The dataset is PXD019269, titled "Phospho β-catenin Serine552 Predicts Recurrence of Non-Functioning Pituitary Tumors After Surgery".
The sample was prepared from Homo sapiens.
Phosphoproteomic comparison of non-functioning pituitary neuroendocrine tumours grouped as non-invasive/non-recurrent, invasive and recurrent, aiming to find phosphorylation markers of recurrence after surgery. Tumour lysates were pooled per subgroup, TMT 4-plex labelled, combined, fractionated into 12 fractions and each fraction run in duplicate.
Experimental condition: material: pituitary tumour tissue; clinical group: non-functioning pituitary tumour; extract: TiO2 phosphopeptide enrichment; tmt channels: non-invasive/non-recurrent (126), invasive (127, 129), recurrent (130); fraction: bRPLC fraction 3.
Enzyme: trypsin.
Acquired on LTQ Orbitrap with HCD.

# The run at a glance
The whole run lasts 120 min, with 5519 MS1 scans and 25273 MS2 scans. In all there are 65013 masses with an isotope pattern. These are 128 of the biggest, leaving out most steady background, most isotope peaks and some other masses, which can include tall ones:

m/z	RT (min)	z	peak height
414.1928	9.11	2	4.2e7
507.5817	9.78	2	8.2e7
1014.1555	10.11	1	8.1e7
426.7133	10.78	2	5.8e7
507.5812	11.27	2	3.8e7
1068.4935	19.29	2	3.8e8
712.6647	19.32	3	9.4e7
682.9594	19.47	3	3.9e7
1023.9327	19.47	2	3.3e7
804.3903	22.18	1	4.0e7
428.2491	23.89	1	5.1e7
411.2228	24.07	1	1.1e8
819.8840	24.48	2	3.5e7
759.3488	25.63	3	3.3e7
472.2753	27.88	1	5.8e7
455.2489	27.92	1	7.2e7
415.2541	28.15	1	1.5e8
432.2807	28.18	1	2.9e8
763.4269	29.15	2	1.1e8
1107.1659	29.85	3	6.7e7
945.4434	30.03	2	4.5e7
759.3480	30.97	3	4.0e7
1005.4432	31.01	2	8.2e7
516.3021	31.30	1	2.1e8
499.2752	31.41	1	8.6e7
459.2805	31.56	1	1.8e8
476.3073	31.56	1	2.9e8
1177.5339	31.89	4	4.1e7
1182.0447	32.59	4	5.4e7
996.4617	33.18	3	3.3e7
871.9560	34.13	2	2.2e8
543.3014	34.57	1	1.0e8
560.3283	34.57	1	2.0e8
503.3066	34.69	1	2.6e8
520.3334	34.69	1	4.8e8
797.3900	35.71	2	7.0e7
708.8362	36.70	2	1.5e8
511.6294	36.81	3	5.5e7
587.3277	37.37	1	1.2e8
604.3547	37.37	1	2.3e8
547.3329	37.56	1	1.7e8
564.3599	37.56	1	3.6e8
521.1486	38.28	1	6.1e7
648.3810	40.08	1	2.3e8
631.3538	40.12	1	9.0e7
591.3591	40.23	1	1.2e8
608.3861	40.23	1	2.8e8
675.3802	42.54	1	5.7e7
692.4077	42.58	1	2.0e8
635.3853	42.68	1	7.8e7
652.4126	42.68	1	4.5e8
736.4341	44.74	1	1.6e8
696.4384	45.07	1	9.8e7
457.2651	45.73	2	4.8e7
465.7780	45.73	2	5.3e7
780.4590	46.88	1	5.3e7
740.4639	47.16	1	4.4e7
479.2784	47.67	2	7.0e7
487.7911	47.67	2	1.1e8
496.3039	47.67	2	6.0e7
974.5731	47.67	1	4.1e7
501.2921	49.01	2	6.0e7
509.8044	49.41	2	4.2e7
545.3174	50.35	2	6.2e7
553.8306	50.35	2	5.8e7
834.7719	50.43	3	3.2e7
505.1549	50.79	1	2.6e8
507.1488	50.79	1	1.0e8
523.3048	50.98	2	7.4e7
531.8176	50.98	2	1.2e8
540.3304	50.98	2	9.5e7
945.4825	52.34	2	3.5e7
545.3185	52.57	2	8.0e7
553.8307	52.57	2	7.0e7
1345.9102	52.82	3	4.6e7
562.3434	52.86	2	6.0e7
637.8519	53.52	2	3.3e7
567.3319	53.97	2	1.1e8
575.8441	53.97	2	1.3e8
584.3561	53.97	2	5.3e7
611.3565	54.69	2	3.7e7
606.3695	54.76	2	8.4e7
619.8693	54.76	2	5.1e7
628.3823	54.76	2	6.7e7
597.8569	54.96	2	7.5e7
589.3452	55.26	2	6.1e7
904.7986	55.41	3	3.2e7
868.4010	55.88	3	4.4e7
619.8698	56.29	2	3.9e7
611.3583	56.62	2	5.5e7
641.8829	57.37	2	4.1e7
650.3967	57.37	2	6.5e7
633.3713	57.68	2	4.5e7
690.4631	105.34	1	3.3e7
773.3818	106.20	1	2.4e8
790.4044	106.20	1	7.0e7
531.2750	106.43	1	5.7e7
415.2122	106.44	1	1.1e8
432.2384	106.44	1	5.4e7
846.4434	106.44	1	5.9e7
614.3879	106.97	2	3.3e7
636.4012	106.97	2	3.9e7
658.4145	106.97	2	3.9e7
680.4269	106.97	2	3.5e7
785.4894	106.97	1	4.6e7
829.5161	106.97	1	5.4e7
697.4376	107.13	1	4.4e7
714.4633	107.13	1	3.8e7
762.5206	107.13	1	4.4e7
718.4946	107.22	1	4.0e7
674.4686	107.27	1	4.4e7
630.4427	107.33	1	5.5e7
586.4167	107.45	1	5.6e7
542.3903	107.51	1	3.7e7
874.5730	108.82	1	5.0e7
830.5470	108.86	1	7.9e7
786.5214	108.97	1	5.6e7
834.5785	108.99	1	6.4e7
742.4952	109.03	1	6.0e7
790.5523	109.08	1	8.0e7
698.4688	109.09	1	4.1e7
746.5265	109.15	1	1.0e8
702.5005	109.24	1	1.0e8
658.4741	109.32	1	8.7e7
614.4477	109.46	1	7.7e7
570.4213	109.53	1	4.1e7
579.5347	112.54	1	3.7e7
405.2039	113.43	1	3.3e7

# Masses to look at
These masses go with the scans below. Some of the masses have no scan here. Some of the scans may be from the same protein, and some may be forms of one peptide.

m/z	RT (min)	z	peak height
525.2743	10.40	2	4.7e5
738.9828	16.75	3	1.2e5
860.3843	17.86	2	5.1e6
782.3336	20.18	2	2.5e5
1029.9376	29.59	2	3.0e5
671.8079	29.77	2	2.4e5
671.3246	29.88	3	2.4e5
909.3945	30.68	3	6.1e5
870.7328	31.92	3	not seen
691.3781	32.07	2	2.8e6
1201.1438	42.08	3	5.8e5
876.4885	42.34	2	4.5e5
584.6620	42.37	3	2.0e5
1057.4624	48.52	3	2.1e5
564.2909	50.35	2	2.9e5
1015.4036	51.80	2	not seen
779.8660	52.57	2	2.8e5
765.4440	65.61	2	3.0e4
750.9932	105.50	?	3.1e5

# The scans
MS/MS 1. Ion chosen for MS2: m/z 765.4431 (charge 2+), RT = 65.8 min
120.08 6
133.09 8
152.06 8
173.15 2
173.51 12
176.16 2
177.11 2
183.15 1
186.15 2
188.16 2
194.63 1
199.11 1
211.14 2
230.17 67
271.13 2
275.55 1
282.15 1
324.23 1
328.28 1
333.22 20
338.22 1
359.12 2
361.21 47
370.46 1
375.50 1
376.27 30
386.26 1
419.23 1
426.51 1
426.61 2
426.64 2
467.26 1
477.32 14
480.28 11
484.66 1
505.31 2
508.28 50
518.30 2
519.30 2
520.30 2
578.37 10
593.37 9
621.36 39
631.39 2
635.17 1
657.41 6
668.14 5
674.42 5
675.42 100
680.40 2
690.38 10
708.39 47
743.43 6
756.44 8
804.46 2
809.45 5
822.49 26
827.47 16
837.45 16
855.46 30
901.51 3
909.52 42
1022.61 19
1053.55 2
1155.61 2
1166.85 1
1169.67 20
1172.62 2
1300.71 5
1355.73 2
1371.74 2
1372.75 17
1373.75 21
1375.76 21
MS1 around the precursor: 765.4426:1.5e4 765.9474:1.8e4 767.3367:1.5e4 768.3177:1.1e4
Assigned peaks:
y1	376.27
y2	477.32
y3	578.37
y4	675.42
y4 2+	338.22
y5	822.49
y6	909.52
y7	1022.61
y8	1169.67
b1	361.21
b2	508.28
b3	621.36
b4	708.39
b5	855.46
y4-H2O	657.41
b4-H2O	690.38
b5-H2O	837.45
a1	333.22
a2	480.28
a3	593.37
a4	680.40
a5	827.47
precursor-H2O 2+	756.44
PT internal	199.11
immonium F	120.08
cleaved tag	230.17
Call: [+229.1629]-MFLSFPTTK[+229.1629] 99%

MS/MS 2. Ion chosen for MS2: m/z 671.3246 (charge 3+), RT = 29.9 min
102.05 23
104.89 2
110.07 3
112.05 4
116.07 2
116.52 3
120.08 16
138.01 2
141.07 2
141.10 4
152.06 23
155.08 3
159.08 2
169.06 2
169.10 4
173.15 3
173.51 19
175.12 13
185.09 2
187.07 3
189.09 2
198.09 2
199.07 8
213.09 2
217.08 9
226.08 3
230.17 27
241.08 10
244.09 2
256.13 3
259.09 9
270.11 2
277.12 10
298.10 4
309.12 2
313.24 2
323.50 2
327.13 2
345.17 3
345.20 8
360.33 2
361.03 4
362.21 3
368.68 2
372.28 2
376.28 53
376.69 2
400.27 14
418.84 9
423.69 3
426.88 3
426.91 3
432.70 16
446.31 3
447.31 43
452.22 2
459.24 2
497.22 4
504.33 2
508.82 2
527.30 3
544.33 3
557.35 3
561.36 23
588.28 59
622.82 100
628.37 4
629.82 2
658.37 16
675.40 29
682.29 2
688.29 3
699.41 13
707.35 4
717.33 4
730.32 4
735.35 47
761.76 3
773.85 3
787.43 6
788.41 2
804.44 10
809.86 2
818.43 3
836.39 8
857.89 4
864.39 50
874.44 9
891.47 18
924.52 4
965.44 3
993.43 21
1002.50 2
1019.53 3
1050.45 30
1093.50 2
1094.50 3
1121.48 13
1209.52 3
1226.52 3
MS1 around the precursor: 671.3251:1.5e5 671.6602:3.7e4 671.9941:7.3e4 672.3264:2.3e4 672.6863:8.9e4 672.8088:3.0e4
Assigned peaks:
y1	376.28
y2	447.31
y3	561.36
y4	675.40
y5	804.44
y6	891.47
y8	1019.53
b1	345.20
b3	459.24
b4	588.28
b5	735.35
b6	864.39
b7	993.43
b8	1050.45
b9	1121.48
y3-NH3	544.33
y4-NH3	658.37
y6-NH3	874.44
y8-NH3	1002.50
a5	707.35
a6	836.39
a7	965.44
a9	1093.50
AS-H2O internal	141.07
AS internal	159.08
GE-H2O internal	169.06
GE internal	187.07
SE-CO internal	189.09
SE-H2O internal	199.07
SE internal	217.08
EN-H2O internal	226.08
EE-H2O internal	241.08
EN internal	244.09
EE internal	259.09
EF internal	277.12
immonium E	102.05
immonium F	120.08
cleaved tag	230.17
Call: [+229.1629]-DGGEFEEGASENNAK[+229.1629] 99%

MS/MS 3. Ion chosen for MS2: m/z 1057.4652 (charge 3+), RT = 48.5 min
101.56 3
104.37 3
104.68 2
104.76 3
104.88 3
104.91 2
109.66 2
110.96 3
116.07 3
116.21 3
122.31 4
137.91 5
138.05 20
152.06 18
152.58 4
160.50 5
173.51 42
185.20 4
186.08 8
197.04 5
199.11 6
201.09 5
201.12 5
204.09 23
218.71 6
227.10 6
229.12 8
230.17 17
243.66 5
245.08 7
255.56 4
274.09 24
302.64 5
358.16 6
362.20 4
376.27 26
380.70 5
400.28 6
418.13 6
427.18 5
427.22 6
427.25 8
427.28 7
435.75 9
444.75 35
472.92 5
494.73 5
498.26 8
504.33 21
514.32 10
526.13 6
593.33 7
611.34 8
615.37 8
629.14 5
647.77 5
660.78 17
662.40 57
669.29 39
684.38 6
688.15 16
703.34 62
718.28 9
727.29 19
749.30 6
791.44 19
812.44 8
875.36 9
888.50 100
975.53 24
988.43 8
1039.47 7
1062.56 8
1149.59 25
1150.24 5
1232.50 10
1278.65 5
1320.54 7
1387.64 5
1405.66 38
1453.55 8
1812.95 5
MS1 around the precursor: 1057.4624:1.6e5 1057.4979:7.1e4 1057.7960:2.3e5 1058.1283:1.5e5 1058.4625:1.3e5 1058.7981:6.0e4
Assigned peaks:
y1	376.27
y2	504.33
y4	662.40
y5	791.44
y6	888.50
y6 2+	444.75
y7	975.53
y8	1062.56
y9	1149.59
b2	400.28
b3	514.32
b4	615.37
b7	1039.47
y6-H2O 2+	435.75
b5-H3PO4	684.38
b6-H3PO4	812.44
LDE internal	358.16
cleaved tag	230.17
Call: [+229.1629]-GLNTS[+79.9663]QES[+79.9663]DDDILDESSSPEGTQK[+229.1629] 98%

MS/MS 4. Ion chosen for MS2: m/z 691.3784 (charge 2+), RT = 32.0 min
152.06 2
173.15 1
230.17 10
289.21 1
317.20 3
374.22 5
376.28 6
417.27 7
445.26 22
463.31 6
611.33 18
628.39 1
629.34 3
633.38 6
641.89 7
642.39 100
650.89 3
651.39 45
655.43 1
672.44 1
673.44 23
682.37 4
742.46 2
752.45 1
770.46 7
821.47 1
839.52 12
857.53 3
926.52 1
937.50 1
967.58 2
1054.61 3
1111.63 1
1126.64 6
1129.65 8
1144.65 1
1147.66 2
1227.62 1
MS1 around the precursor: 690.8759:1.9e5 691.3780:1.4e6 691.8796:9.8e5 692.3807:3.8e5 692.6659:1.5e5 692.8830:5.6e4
Assigned peaks:
y1	376.28
y2	463.31
y4	673.44
y6	937.50
b1	317.20
b2	374.22
b3	445.26
y4-H2O	655.43
y5-H3PO4	742.46
y6-H3PO4	839.52
y8-H3PO4	967.58
b5-H3PO4	611.33
b7-H3PO4	821.47
a1	289.21
a3	417.27
precursor-H3PO4 2+	642.39
precursor-H2O 2+	682.37
cleaved tag	230.17
Call: [+229.1629]-SGAPS[+79.9663]PLSK[+229.1629] 99%

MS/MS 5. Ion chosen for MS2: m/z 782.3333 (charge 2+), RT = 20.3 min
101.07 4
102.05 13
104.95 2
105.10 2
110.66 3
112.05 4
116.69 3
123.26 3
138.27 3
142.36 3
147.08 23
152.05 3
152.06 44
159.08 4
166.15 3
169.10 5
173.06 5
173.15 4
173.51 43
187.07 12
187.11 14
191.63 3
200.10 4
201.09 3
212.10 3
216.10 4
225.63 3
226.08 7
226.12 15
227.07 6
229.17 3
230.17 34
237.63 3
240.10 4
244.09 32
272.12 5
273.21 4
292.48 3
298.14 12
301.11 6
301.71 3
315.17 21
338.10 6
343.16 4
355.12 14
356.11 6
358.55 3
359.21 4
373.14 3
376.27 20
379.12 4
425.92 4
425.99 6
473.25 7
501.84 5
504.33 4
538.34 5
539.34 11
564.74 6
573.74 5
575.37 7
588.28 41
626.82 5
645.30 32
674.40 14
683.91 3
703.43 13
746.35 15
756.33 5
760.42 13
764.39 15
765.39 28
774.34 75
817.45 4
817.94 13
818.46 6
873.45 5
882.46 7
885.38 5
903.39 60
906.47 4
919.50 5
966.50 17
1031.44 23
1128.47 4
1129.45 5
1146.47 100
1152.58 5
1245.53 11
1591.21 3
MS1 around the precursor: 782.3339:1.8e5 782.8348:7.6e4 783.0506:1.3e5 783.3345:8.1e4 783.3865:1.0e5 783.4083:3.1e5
Assigned peaks:
y2	147.08
b1	359.21
b3	473.25
b4	588.28
b5	645.30
b6	774.34
b7	903.39
b8	1031.44
b9	1146.47
b10	1245.53
y3-H2O	244.09
y4-H2O	301.11
b6-H2O	756.33
b7-H2O	885.38
b9-H2O	1128.47
b9-NH3	1129.45
a6	746.35
GE-CO internal	159.08
GD internal	173.06
GE internal	187.07
DVG internal	272.12
QDV internal	343.16
EQD-H2O internal	355.12
EQD internal	373.14
immonium Q	101.07
immonium E	102.05
cleaved tag	230.17
Call: [+229.1629]-EGGDGEEQDVGDAG 99%

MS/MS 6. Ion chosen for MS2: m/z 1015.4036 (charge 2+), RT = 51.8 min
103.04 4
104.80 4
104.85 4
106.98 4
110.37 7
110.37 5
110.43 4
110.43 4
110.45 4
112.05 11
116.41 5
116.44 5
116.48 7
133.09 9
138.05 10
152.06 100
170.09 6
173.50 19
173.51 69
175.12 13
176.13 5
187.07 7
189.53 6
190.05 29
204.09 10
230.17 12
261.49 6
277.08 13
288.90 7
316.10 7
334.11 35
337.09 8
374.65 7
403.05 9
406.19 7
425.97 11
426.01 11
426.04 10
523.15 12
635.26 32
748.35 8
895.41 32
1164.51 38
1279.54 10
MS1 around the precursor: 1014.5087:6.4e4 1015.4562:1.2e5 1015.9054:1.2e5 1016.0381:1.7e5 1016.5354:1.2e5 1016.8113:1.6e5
Assigned peaks:
y1	175.12
y5	635.26
y6	748.35
y7	895.41
y10	1164.51
y11	1279.54
b1	190.05
b2	337.09
b4	523.15
M[+15.9949]EG-H2O internal	316.10
M[+15.9949]EG internal	334.11
Call: [+42.0106]-M[+15.9949]M[+15.9949]EGLDDGPDFLSEEDR 99%

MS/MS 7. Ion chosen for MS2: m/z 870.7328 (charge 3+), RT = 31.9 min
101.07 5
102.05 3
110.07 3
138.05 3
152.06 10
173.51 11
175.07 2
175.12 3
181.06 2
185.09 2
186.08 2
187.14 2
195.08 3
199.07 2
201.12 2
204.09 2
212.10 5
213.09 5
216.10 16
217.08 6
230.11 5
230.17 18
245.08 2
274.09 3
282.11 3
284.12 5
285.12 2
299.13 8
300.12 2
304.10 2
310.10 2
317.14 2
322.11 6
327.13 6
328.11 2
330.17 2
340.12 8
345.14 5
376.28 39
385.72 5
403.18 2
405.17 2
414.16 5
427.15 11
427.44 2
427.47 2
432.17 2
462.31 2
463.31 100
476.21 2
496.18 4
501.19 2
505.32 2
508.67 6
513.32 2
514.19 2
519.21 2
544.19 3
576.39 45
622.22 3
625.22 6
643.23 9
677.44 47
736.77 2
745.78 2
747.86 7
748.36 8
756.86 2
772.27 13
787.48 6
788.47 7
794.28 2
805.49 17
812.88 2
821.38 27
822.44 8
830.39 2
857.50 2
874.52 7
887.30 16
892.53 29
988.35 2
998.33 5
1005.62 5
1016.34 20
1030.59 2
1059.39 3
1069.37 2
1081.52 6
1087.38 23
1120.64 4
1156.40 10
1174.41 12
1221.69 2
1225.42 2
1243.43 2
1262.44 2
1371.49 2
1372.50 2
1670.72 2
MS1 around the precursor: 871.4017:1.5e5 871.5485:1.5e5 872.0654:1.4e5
Assigned peaks:
y1	376.28
y2	463.31
y3	576.39
y4	677.44
y5	805.49
y6	892.53
y7	1005.62
y8	1120.64
y9	1221.69
b3	340.12
b4	427.15
b5	514.19
b6	643.23
b7	772.27
b8	887.30
b9	1016.34
b9 2+	508.67
b10	1087.38
b10 2+	544.19
b11	1174.41
b14 2+	745.78
y5-H2O	787.48
y5-NH3	788.47
y6-H2O	874.52
b5-H2O	496.18
b6-H2O	625.22
b9-H2O	998.33
b10-H2O	1069.37
b11-H2O	1156.40
b12-H2O	1243.43
b12-H2O 2+	622.22
b13-H2O	1371.49
b14-H2O 2+	736.77
b15-H2O 2+	794.28
a2	175.07
a9	988.35
a10	1059.39
SE-H2O internal	199.07
LS internal	201.12
QT-H2O internal	212.10
SQ internal	216.10
SE internal	217.08
QT internal	230.11
ED internal	245.08
SQT-H2O internal	299.13
SQT internal	317.14
QTD-H2O internal	327.13
TDL internal	330.17
QTD internal	345.14
SQTD internal	432.17
immonium Q	101.07
immonium E	102.05
immonium H	110.07
cleaved tag	230.17
b13-H2O M+1	1372.50
Call: DSHSSEEDEASSQTDLSQTISK[+229.1629] 99%

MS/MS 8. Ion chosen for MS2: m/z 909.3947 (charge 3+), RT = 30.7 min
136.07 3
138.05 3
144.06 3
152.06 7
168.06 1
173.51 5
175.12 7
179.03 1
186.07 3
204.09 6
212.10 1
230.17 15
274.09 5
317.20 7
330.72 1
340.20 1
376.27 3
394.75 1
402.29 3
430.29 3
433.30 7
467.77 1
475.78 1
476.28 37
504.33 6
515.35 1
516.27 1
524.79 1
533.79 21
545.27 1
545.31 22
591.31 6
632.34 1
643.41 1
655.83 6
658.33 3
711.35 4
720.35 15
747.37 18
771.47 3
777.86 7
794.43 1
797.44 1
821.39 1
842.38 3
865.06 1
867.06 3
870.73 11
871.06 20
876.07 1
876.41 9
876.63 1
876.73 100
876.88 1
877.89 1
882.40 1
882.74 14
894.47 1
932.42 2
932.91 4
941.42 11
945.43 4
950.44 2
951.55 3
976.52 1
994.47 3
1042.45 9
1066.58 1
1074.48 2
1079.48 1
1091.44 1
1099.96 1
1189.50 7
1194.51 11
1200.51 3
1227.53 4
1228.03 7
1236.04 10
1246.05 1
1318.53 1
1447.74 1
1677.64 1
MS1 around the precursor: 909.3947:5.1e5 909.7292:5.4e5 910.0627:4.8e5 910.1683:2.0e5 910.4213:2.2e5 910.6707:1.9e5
Assigned peaks:
y1	175.12
y3 2+	330.72
y4 2+	394.75
y5	951.55
y5 2+	476.28
y6	1066.58
y6 2+	533.79
y7 2+	591.31
y8 2+	655.83
y9 2+	720.35
y10 2+	777.86
y11 2+	842.38
y15 2+	1091.44
b1	317.20
b2	430.29
b3	545.31
b4	632.34
b5	747.37
b6	876.41
y2-NH3	515.35
y3-NH3	643.41
y4-NH3	771.47
y5-NH3 2+	467.77
y6-H2O 2+	524.79
y9-H2O 2+	711.35
y13-H3PO4 2+	941.42
y15-H3PO4 2+	1042.45
y16-H3PO4 2+	1099.96
b7-H3PO4	945.43
b8-H3PO4	1074.48
b9-H3PO4	1189.50
b10-H3PO4	1318.53
b13-H3PO4	1677.64
b17-H3PO4 2+	1227.53
a2	402.29
precursor-H3PO4 3+	876.73
immonium Y	136.07
cleaved tag	230.17
b17-H3PO4 2+ M+1	1228.03
Call: [+229.1629]-SLDSDES[+79.9663]EDEEDDYQQK[+229.1629]R 99%

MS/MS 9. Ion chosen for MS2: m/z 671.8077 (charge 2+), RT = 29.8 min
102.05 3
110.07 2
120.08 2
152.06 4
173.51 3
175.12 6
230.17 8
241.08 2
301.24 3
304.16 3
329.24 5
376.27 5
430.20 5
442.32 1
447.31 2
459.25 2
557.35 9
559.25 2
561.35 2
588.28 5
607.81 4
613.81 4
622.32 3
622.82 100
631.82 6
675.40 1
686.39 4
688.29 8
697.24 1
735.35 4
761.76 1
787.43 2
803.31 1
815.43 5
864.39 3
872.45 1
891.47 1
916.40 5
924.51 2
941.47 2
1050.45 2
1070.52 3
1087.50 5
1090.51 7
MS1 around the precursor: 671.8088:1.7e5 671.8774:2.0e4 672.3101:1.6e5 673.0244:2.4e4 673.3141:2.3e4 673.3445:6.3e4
Assigned peaks:
y1	175.12
y2	304.16
b1	329.24
b2	442.32
b3	557.35
b4	686.39
b5	815.43
b6	872.45
y4-H3PO4	430.20
y5-H3PO4	559.25
y6-H3PO4	688.29
y7-H3PO4	803.31
y8-H3PO4	916.40
b7-H3PO4	941.47
b8-H3PO4	1070.52
a1	301.24
a5	787.43
precursor-H3PO4 2+	622.82
immonium E	102.05
cleaved tag	230.17
Call: [+229.1629]-VLDEEGS[+79.9663]ER 99%

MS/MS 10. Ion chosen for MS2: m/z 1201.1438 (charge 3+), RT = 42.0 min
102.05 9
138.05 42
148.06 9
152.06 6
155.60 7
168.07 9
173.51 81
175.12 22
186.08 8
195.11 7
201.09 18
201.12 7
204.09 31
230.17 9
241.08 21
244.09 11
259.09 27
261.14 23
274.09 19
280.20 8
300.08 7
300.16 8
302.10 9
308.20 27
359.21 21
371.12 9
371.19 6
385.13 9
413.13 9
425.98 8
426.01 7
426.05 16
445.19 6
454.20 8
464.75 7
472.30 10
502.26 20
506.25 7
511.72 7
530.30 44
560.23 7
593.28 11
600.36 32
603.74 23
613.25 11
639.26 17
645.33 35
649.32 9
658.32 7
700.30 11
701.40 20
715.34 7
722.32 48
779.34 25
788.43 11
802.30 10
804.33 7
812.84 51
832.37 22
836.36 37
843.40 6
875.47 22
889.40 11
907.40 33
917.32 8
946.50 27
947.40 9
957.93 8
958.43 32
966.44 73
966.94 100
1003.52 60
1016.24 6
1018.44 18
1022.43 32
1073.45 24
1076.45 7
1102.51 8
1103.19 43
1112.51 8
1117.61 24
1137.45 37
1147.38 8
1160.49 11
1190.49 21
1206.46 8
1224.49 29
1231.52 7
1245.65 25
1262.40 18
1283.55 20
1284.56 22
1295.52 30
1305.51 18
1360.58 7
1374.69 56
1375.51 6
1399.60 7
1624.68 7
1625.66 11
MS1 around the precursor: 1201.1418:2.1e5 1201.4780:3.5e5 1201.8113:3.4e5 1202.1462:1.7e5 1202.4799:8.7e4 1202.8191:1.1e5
Assigned peaks:
y1	148.06
y2	261.14
y7	832.37
y8	947.40
y9	1076.45
y10	1190.49
y11	1305.51
b2	506.25
b3	593.28
b4	722.32
b5	779.34
b6	836.36
b7	907.40
b8	1022.43
b9	1137.45
b10	1224.49
b11	1295.52
y3-H2O	371.19
b4-CH4SO	658.32
b5-CH4SO	715.34
b7-CH4SO	843.40
b7-H2O	889.40
b8-CH4SO	958.43
b9-CH4SO	1073.45
b10-CH4SO	1160.49
b10-H2O	1206.46
b11-CH4SO	1231.52
EGG internal	244.09
ADD internal	302.10
immonium E	102.05
cleaved tag	230.17
Call: [+229.1629]-M[+15.9949]ESEGGADDSAEEGDLLDDDDNEDRGDDQLE 99%

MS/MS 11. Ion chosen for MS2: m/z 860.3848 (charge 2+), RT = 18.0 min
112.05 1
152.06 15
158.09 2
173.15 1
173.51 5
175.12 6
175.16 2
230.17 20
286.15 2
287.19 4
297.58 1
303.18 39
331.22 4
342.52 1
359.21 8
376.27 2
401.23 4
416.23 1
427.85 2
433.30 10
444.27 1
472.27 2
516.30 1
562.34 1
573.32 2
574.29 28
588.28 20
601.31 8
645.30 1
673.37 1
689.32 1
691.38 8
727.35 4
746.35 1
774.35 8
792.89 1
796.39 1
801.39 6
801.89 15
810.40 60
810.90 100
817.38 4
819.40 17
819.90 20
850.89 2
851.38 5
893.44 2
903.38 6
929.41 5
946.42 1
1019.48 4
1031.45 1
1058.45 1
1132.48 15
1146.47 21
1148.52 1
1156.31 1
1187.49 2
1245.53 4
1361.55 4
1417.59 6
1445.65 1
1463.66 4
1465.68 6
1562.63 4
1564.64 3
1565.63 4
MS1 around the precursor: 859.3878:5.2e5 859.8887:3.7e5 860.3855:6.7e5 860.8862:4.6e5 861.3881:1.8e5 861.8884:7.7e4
Relative to scan 5, this peptide measures about 156.10 Da heavier. The peaks in common include that scan's b1, b4, b5, b6, b7, b8, b9 and b10. Moved by the same mass: that scan's y2 to 303.18 (y3 here).
Assigned peaks:
y1	175.12
y3	303.18
y6	574.29
y7	689.32
y8	817.38
y9	946.42
y11	1132.48
y14	1361.55
b1	359.21
b2	416.23
b4	588.28
b5	645.30
b6	774.35
b7	903.38
b8	1031.45
b9	1146.47
b10	1245.53
b12	1417.59
y1-NH3	158.09
y3-NH3	286.15
a1	331.22
a6	746.35
precursor-H2O 2+	851.38
cleaved tag	230.17
Call: [+229.1629]-EGGDGEEQDVGDAGR 99%

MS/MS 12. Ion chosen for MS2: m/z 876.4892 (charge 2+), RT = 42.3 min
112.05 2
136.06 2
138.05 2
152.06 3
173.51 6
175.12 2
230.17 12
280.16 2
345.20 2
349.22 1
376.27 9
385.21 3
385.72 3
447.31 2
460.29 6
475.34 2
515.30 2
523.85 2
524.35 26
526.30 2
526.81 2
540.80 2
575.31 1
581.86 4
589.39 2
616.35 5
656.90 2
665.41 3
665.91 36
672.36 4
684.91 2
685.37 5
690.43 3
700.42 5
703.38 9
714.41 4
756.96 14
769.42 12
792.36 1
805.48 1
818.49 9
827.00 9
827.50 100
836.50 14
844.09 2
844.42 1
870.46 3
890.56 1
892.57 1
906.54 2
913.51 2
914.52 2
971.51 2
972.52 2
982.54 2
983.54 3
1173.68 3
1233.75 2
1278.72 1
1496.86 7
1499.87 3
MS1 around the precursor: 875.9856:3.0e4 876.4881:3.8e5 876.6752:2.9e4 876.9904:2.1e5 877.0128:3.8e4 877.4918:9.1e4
Assigned peaks:
y1	376.27
y2	475.34
y3	589.39
y4	690.43
y5 2+	524.35
y6 2+	581.86
y7	1233.75
y8 2+	665.91
y8-H2O 2+	656.90
y9-H3PO4 2+	700.42
y10-H3PO4 2+	756.96
b10-H3PO4	1278.72
precursor-H3PO4 2+	827.50
cleaved tag	230.17
Call: [+42.0106]-VLS[+79.9663]PADK[+229.1629]TNVK[+229.1629] 99%

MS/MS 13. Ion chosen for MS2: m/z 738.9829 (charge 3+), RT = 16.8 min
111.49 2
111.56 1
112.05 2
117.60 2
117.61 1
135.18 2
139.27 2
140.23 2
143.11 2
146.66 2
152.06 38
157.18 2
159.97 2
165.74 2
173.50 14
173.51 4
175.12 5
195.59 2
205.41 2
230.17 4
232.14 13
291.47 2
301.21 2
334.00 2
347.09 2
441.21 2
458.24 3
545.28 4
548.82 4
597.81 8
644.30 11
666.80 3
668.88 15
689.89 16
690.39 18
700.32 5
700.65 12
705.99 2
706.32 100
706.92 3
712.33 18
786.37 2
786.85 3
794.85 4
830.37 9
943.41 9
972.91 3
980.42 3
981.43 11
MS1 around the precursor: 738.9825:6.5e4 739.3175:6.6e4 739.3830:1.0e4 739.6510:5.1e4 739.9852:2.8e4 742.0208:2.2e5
Assigned peaks:
y1	175.12
y2	232.14
y4	458.24
y7	786.37
y11 2+	644.30
b1	301.21
b3	545.28
y4-NH3	441.21
y14-H3PO4 2+	786.85
b6-H3PO4	830.37
b12-H3PO4 2+	794.85
b15-H3PO4 2+	943.41
precursor-H3PO4 3+	706.32
cleaved tag	230.17
Call: [+229.1629]-AEDS[+79.9663]SESREEEQAPEGR 60%; else [+229.1629]-AEDSS[+79.9663]ESREEEQAPEGR 30%
These differ only in where the modification sits.

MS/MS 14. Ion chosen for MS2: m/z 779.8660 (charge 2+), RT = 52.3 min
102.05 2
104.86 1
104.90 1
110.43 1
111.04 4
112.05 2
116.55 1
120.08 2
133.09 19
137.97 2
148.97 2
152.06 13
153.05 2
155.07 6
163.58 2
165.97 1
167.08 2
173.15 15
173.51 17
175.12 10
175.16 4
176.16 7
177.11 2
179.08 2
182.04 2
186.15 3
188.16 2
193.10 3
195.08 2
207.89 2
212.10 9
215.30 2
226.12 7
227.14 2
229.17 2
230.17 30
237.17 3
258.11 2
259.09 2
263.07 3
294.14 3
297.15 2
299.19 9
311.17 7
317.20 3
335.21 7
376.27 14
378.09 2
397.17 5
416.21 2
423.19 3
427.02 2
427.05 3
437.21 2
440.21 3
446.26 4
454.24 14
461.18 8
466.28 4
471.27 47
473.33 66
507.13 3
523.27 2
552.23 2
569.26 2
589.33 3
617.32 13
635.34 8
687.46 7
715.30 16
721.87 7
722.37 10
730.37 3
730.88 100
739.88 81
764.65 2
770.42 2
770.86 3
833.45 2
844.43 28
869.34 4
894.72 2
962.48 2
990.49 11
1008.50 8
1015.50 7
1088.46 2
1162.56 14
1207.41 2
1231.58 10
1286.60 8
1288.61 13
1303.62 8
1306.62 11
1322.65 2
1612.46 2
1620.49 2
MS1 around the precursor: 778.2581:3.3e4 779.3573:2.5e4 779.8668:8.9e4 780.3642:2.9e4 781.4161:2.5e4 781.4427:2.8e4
Assigned peaks:
y1	175.12
y4	471.27
y7	844.43
y9	1015.50
y10	1162.56
b1	397.17
b4	715.30
b7	1088.46
y4-NH3	454.24
b2-H3PO4	446.26
b4-H3PO4	617.32
b7-H3PO4	990.49
precursor-H3PO4 2+	730.88
precursor-H2O 2+	770.86
PQA internal	297.15
immonium E	102.05
immonium F	120.08
cleaved tag	230.17
Call: [+229.1629]-S[+79.9663]FGNPFEPQAR 99%

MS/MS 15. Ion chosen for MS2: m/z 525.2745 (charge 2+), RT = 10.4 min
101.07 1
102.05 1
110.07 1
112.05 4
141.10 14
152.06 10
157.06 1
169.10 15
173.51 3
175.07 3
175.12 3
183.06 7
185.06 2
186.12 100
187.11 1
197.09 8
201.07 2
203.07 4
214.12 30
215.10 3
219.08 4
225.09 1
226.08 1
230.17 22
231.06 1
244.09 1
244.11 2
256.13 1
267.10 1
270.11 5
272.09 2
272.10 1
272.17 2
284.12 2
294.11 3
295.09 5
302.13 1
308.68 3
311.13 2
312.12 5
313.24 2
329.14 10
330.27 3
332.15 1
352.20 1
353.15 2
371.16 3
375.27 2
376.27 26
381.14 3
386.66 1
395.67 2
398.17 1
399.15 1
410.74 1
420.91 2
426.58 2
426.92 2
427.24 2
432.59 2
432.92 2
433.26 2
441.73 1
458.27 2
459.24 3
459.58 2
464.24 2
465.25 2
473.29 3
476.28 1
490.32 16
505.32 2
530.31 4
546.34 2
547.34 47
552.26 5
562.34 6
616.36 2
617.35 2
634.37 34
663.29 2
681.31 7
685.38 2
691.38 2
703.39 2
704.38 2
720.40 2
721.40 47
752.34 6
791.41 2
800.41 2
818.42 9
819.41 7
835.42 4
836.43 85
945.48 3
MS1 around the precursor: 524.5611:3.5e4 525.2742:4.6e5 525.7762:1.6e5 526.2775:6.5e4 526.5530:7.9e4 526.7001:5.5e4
Assigned peaks:
y1	376.27
y2	490.32
y3	547.34
y4	634.37
y5	721.40
y6	836.43
b2	214.12
b3	329.14
y2-NH3	473.29
y3-NH3	530.31
y4-H2O	616.36
y4-NH3	617.35
y4-H2O 2+	308.68
y5-H2O	703.39
y5-NH3	704.38
y5-H2O 2+	352.20
y6-H2O	818.42
y6-NH3	819.41
b2-NH3	197.09
b3-H2O	311.13
b3-NH3	312.12
b4-H2O	398.17
b4-NH3	399.15
a2	186.12
SS-H2O internal	157.06
SS internal	175.07
DS-H2O internal	185.06
VD-CO internal	187.11
DS internal	203.07
VD internal	215.10
VDS-H2O internal	284.12
VDS internal	302.13
cleaved tag	230.17
Call: NVDSSGNK[+229.1629] 99%

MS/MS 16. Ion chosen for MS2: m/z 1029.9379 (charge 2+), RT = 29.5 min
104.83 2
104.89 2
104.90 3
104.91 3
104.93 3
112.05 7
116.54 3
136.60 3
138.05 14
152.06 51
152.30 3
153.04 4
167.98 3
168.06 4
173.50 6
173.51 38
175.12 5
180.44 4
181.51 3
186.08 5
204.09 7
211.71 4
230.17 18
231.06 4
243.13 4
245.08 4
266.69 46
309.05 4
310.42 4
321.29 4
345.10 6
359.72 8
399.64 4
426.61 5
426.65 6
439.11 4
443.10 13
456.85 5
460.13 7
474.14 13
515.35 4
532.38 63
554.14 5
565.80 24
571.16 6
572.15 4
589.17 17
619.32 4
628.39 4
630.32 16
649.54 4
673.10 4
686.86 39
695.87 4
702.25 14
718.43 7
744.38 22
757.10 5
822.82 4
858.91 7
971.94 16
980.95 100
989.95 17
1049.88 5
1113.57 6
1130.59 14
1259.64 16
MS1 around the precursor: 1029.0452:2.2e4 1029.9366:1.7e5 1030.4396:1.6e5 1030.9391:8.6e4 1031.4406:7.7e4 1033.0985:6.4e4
Assigned peaks:
y1	175.12
y2	532.38
y4	718.43
b2	245.08
b4	474.14
b5	589.17
b6	702.25
y2-NH3	515.35
y8-H3PO4	1130.59
y8-H3PO4 2+	565.80
y9-H3PO4	1259.64
y9-H3PO4 2+	630.32
y10-H3PO4 2+	686.86
y11-H3PO4 2+	744.38
y13-H3PO4 2+	858.91
b5-H2O	571.16
b5-NH3	572.15
precursor-H3PO4 2+	980.95
DD internal	231.06
IE internal	243.13
DND internal	345.10
DNDD internal	460.13
cleaved tag	230.17
Call: [+42.0106]-SDNDDIEVES[+79.9663]DADK[+229.1629]R 99%

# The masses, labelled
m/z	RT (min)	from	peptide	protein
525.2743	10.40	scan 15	NVDSSGNK[+229.1629]	SAFB
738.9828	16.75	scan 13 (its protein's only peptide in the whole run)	[+229.1629]-AEDS[+79.9663]SESREEEQAPEGR (site uncertain)	B4GALNT4 (rests on one peptide)
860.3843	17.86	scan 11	[+229.1629]-EGGDGEEQDVGDAGR	LRRC47
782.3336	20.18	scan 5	[+229.1629]-EGGDGEEQDVGDAG	LRRC47
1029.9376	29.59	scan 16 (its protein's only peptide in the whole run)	[+42.0106]-SDNDDIEVES[+79.9663]DADK[+229.1629]R	MAX (rests on one peptide)
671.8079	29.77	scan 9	[+229.1629]-VLDEEGS[+79.9663]ER	HTATSF1
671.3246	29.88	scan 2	[+229.1629]-DGGEFEEGASENNAK[+229.1629]	HTATSF1
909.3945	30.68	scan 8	[+229.1629]-SLDSDES[+79.9663]EDEEDDYQQK[+229.1629]R	PDAP1
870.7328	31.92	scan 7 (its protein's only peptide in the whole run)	DSHSSEEDEASSQTDLSQTISK[+229.1629]	TOR1AIP1 (rests on one peptide)
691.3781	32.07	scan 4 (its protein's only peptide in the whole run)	[+229.1629]-SGAPS[+79.9663]PLSK[+229.1629]	SNAP91 (rests on one peptide)
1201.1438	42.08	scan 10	[+229.1629]-M[+15.9949]ESEGGADDSAEEGDLLDDDDNEDRGDDQLE	HNRNPC
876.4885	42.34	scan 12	[+42.0106]-VLS[+79.9663]PADK[+229.1629]TNVK[+229.1629]	HBA1 (or a close relative)
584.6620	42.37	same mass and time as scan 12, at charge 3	[+42.0106]-VLS[+79.9663]PADK[+229.1629]TNVK[+229.1629]	HBA1 (or a close relative)
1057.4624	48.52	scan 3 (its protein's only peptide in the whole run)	[+229.1629]-GLNTS[+79.9663]QES[+79.9663]DDDILDESSSPEGTQK[+229.1629]	ARHGEF16 (rests on one peptide)
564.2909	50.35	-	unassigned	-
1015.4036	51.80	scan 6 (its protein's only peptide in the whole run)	[+42.0106]-M[+15.9949]M[+15.9949]EGLDDGPDFLSEEDR	SNX6 (rests on one peptide)
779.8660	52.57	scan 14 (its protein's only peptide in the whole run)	[+229.1629]-S[+79.9663]FGNPFEPQAR	CAMKK1 (rests on one peptide)
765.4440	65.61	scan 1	[+229.1629]-MFLSFPTTK[+229.1629]	HBA1 (or a close relative)
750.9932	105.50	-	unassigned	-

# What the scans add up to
- Scans 1 and 12: 2 peptides of Hemoglobin subunit alpha (HBA1, P69905). These scans cover residues 2-12 and 33-41 of its 142 residues.
- Scans 2 and 9: 2 peptides of 17S U2 SnRNP complex component HTATSF1 (HTATSF1, O43719). These scans cover residues 436-450 and 610-618 of its 755 residues.
- Scans 5 and 11: 2 peptides of Leucine-rich repeat-containing protein 47 (LRRC47, Q8N1G4). These scans cover residues 292-306 of its 583 residues.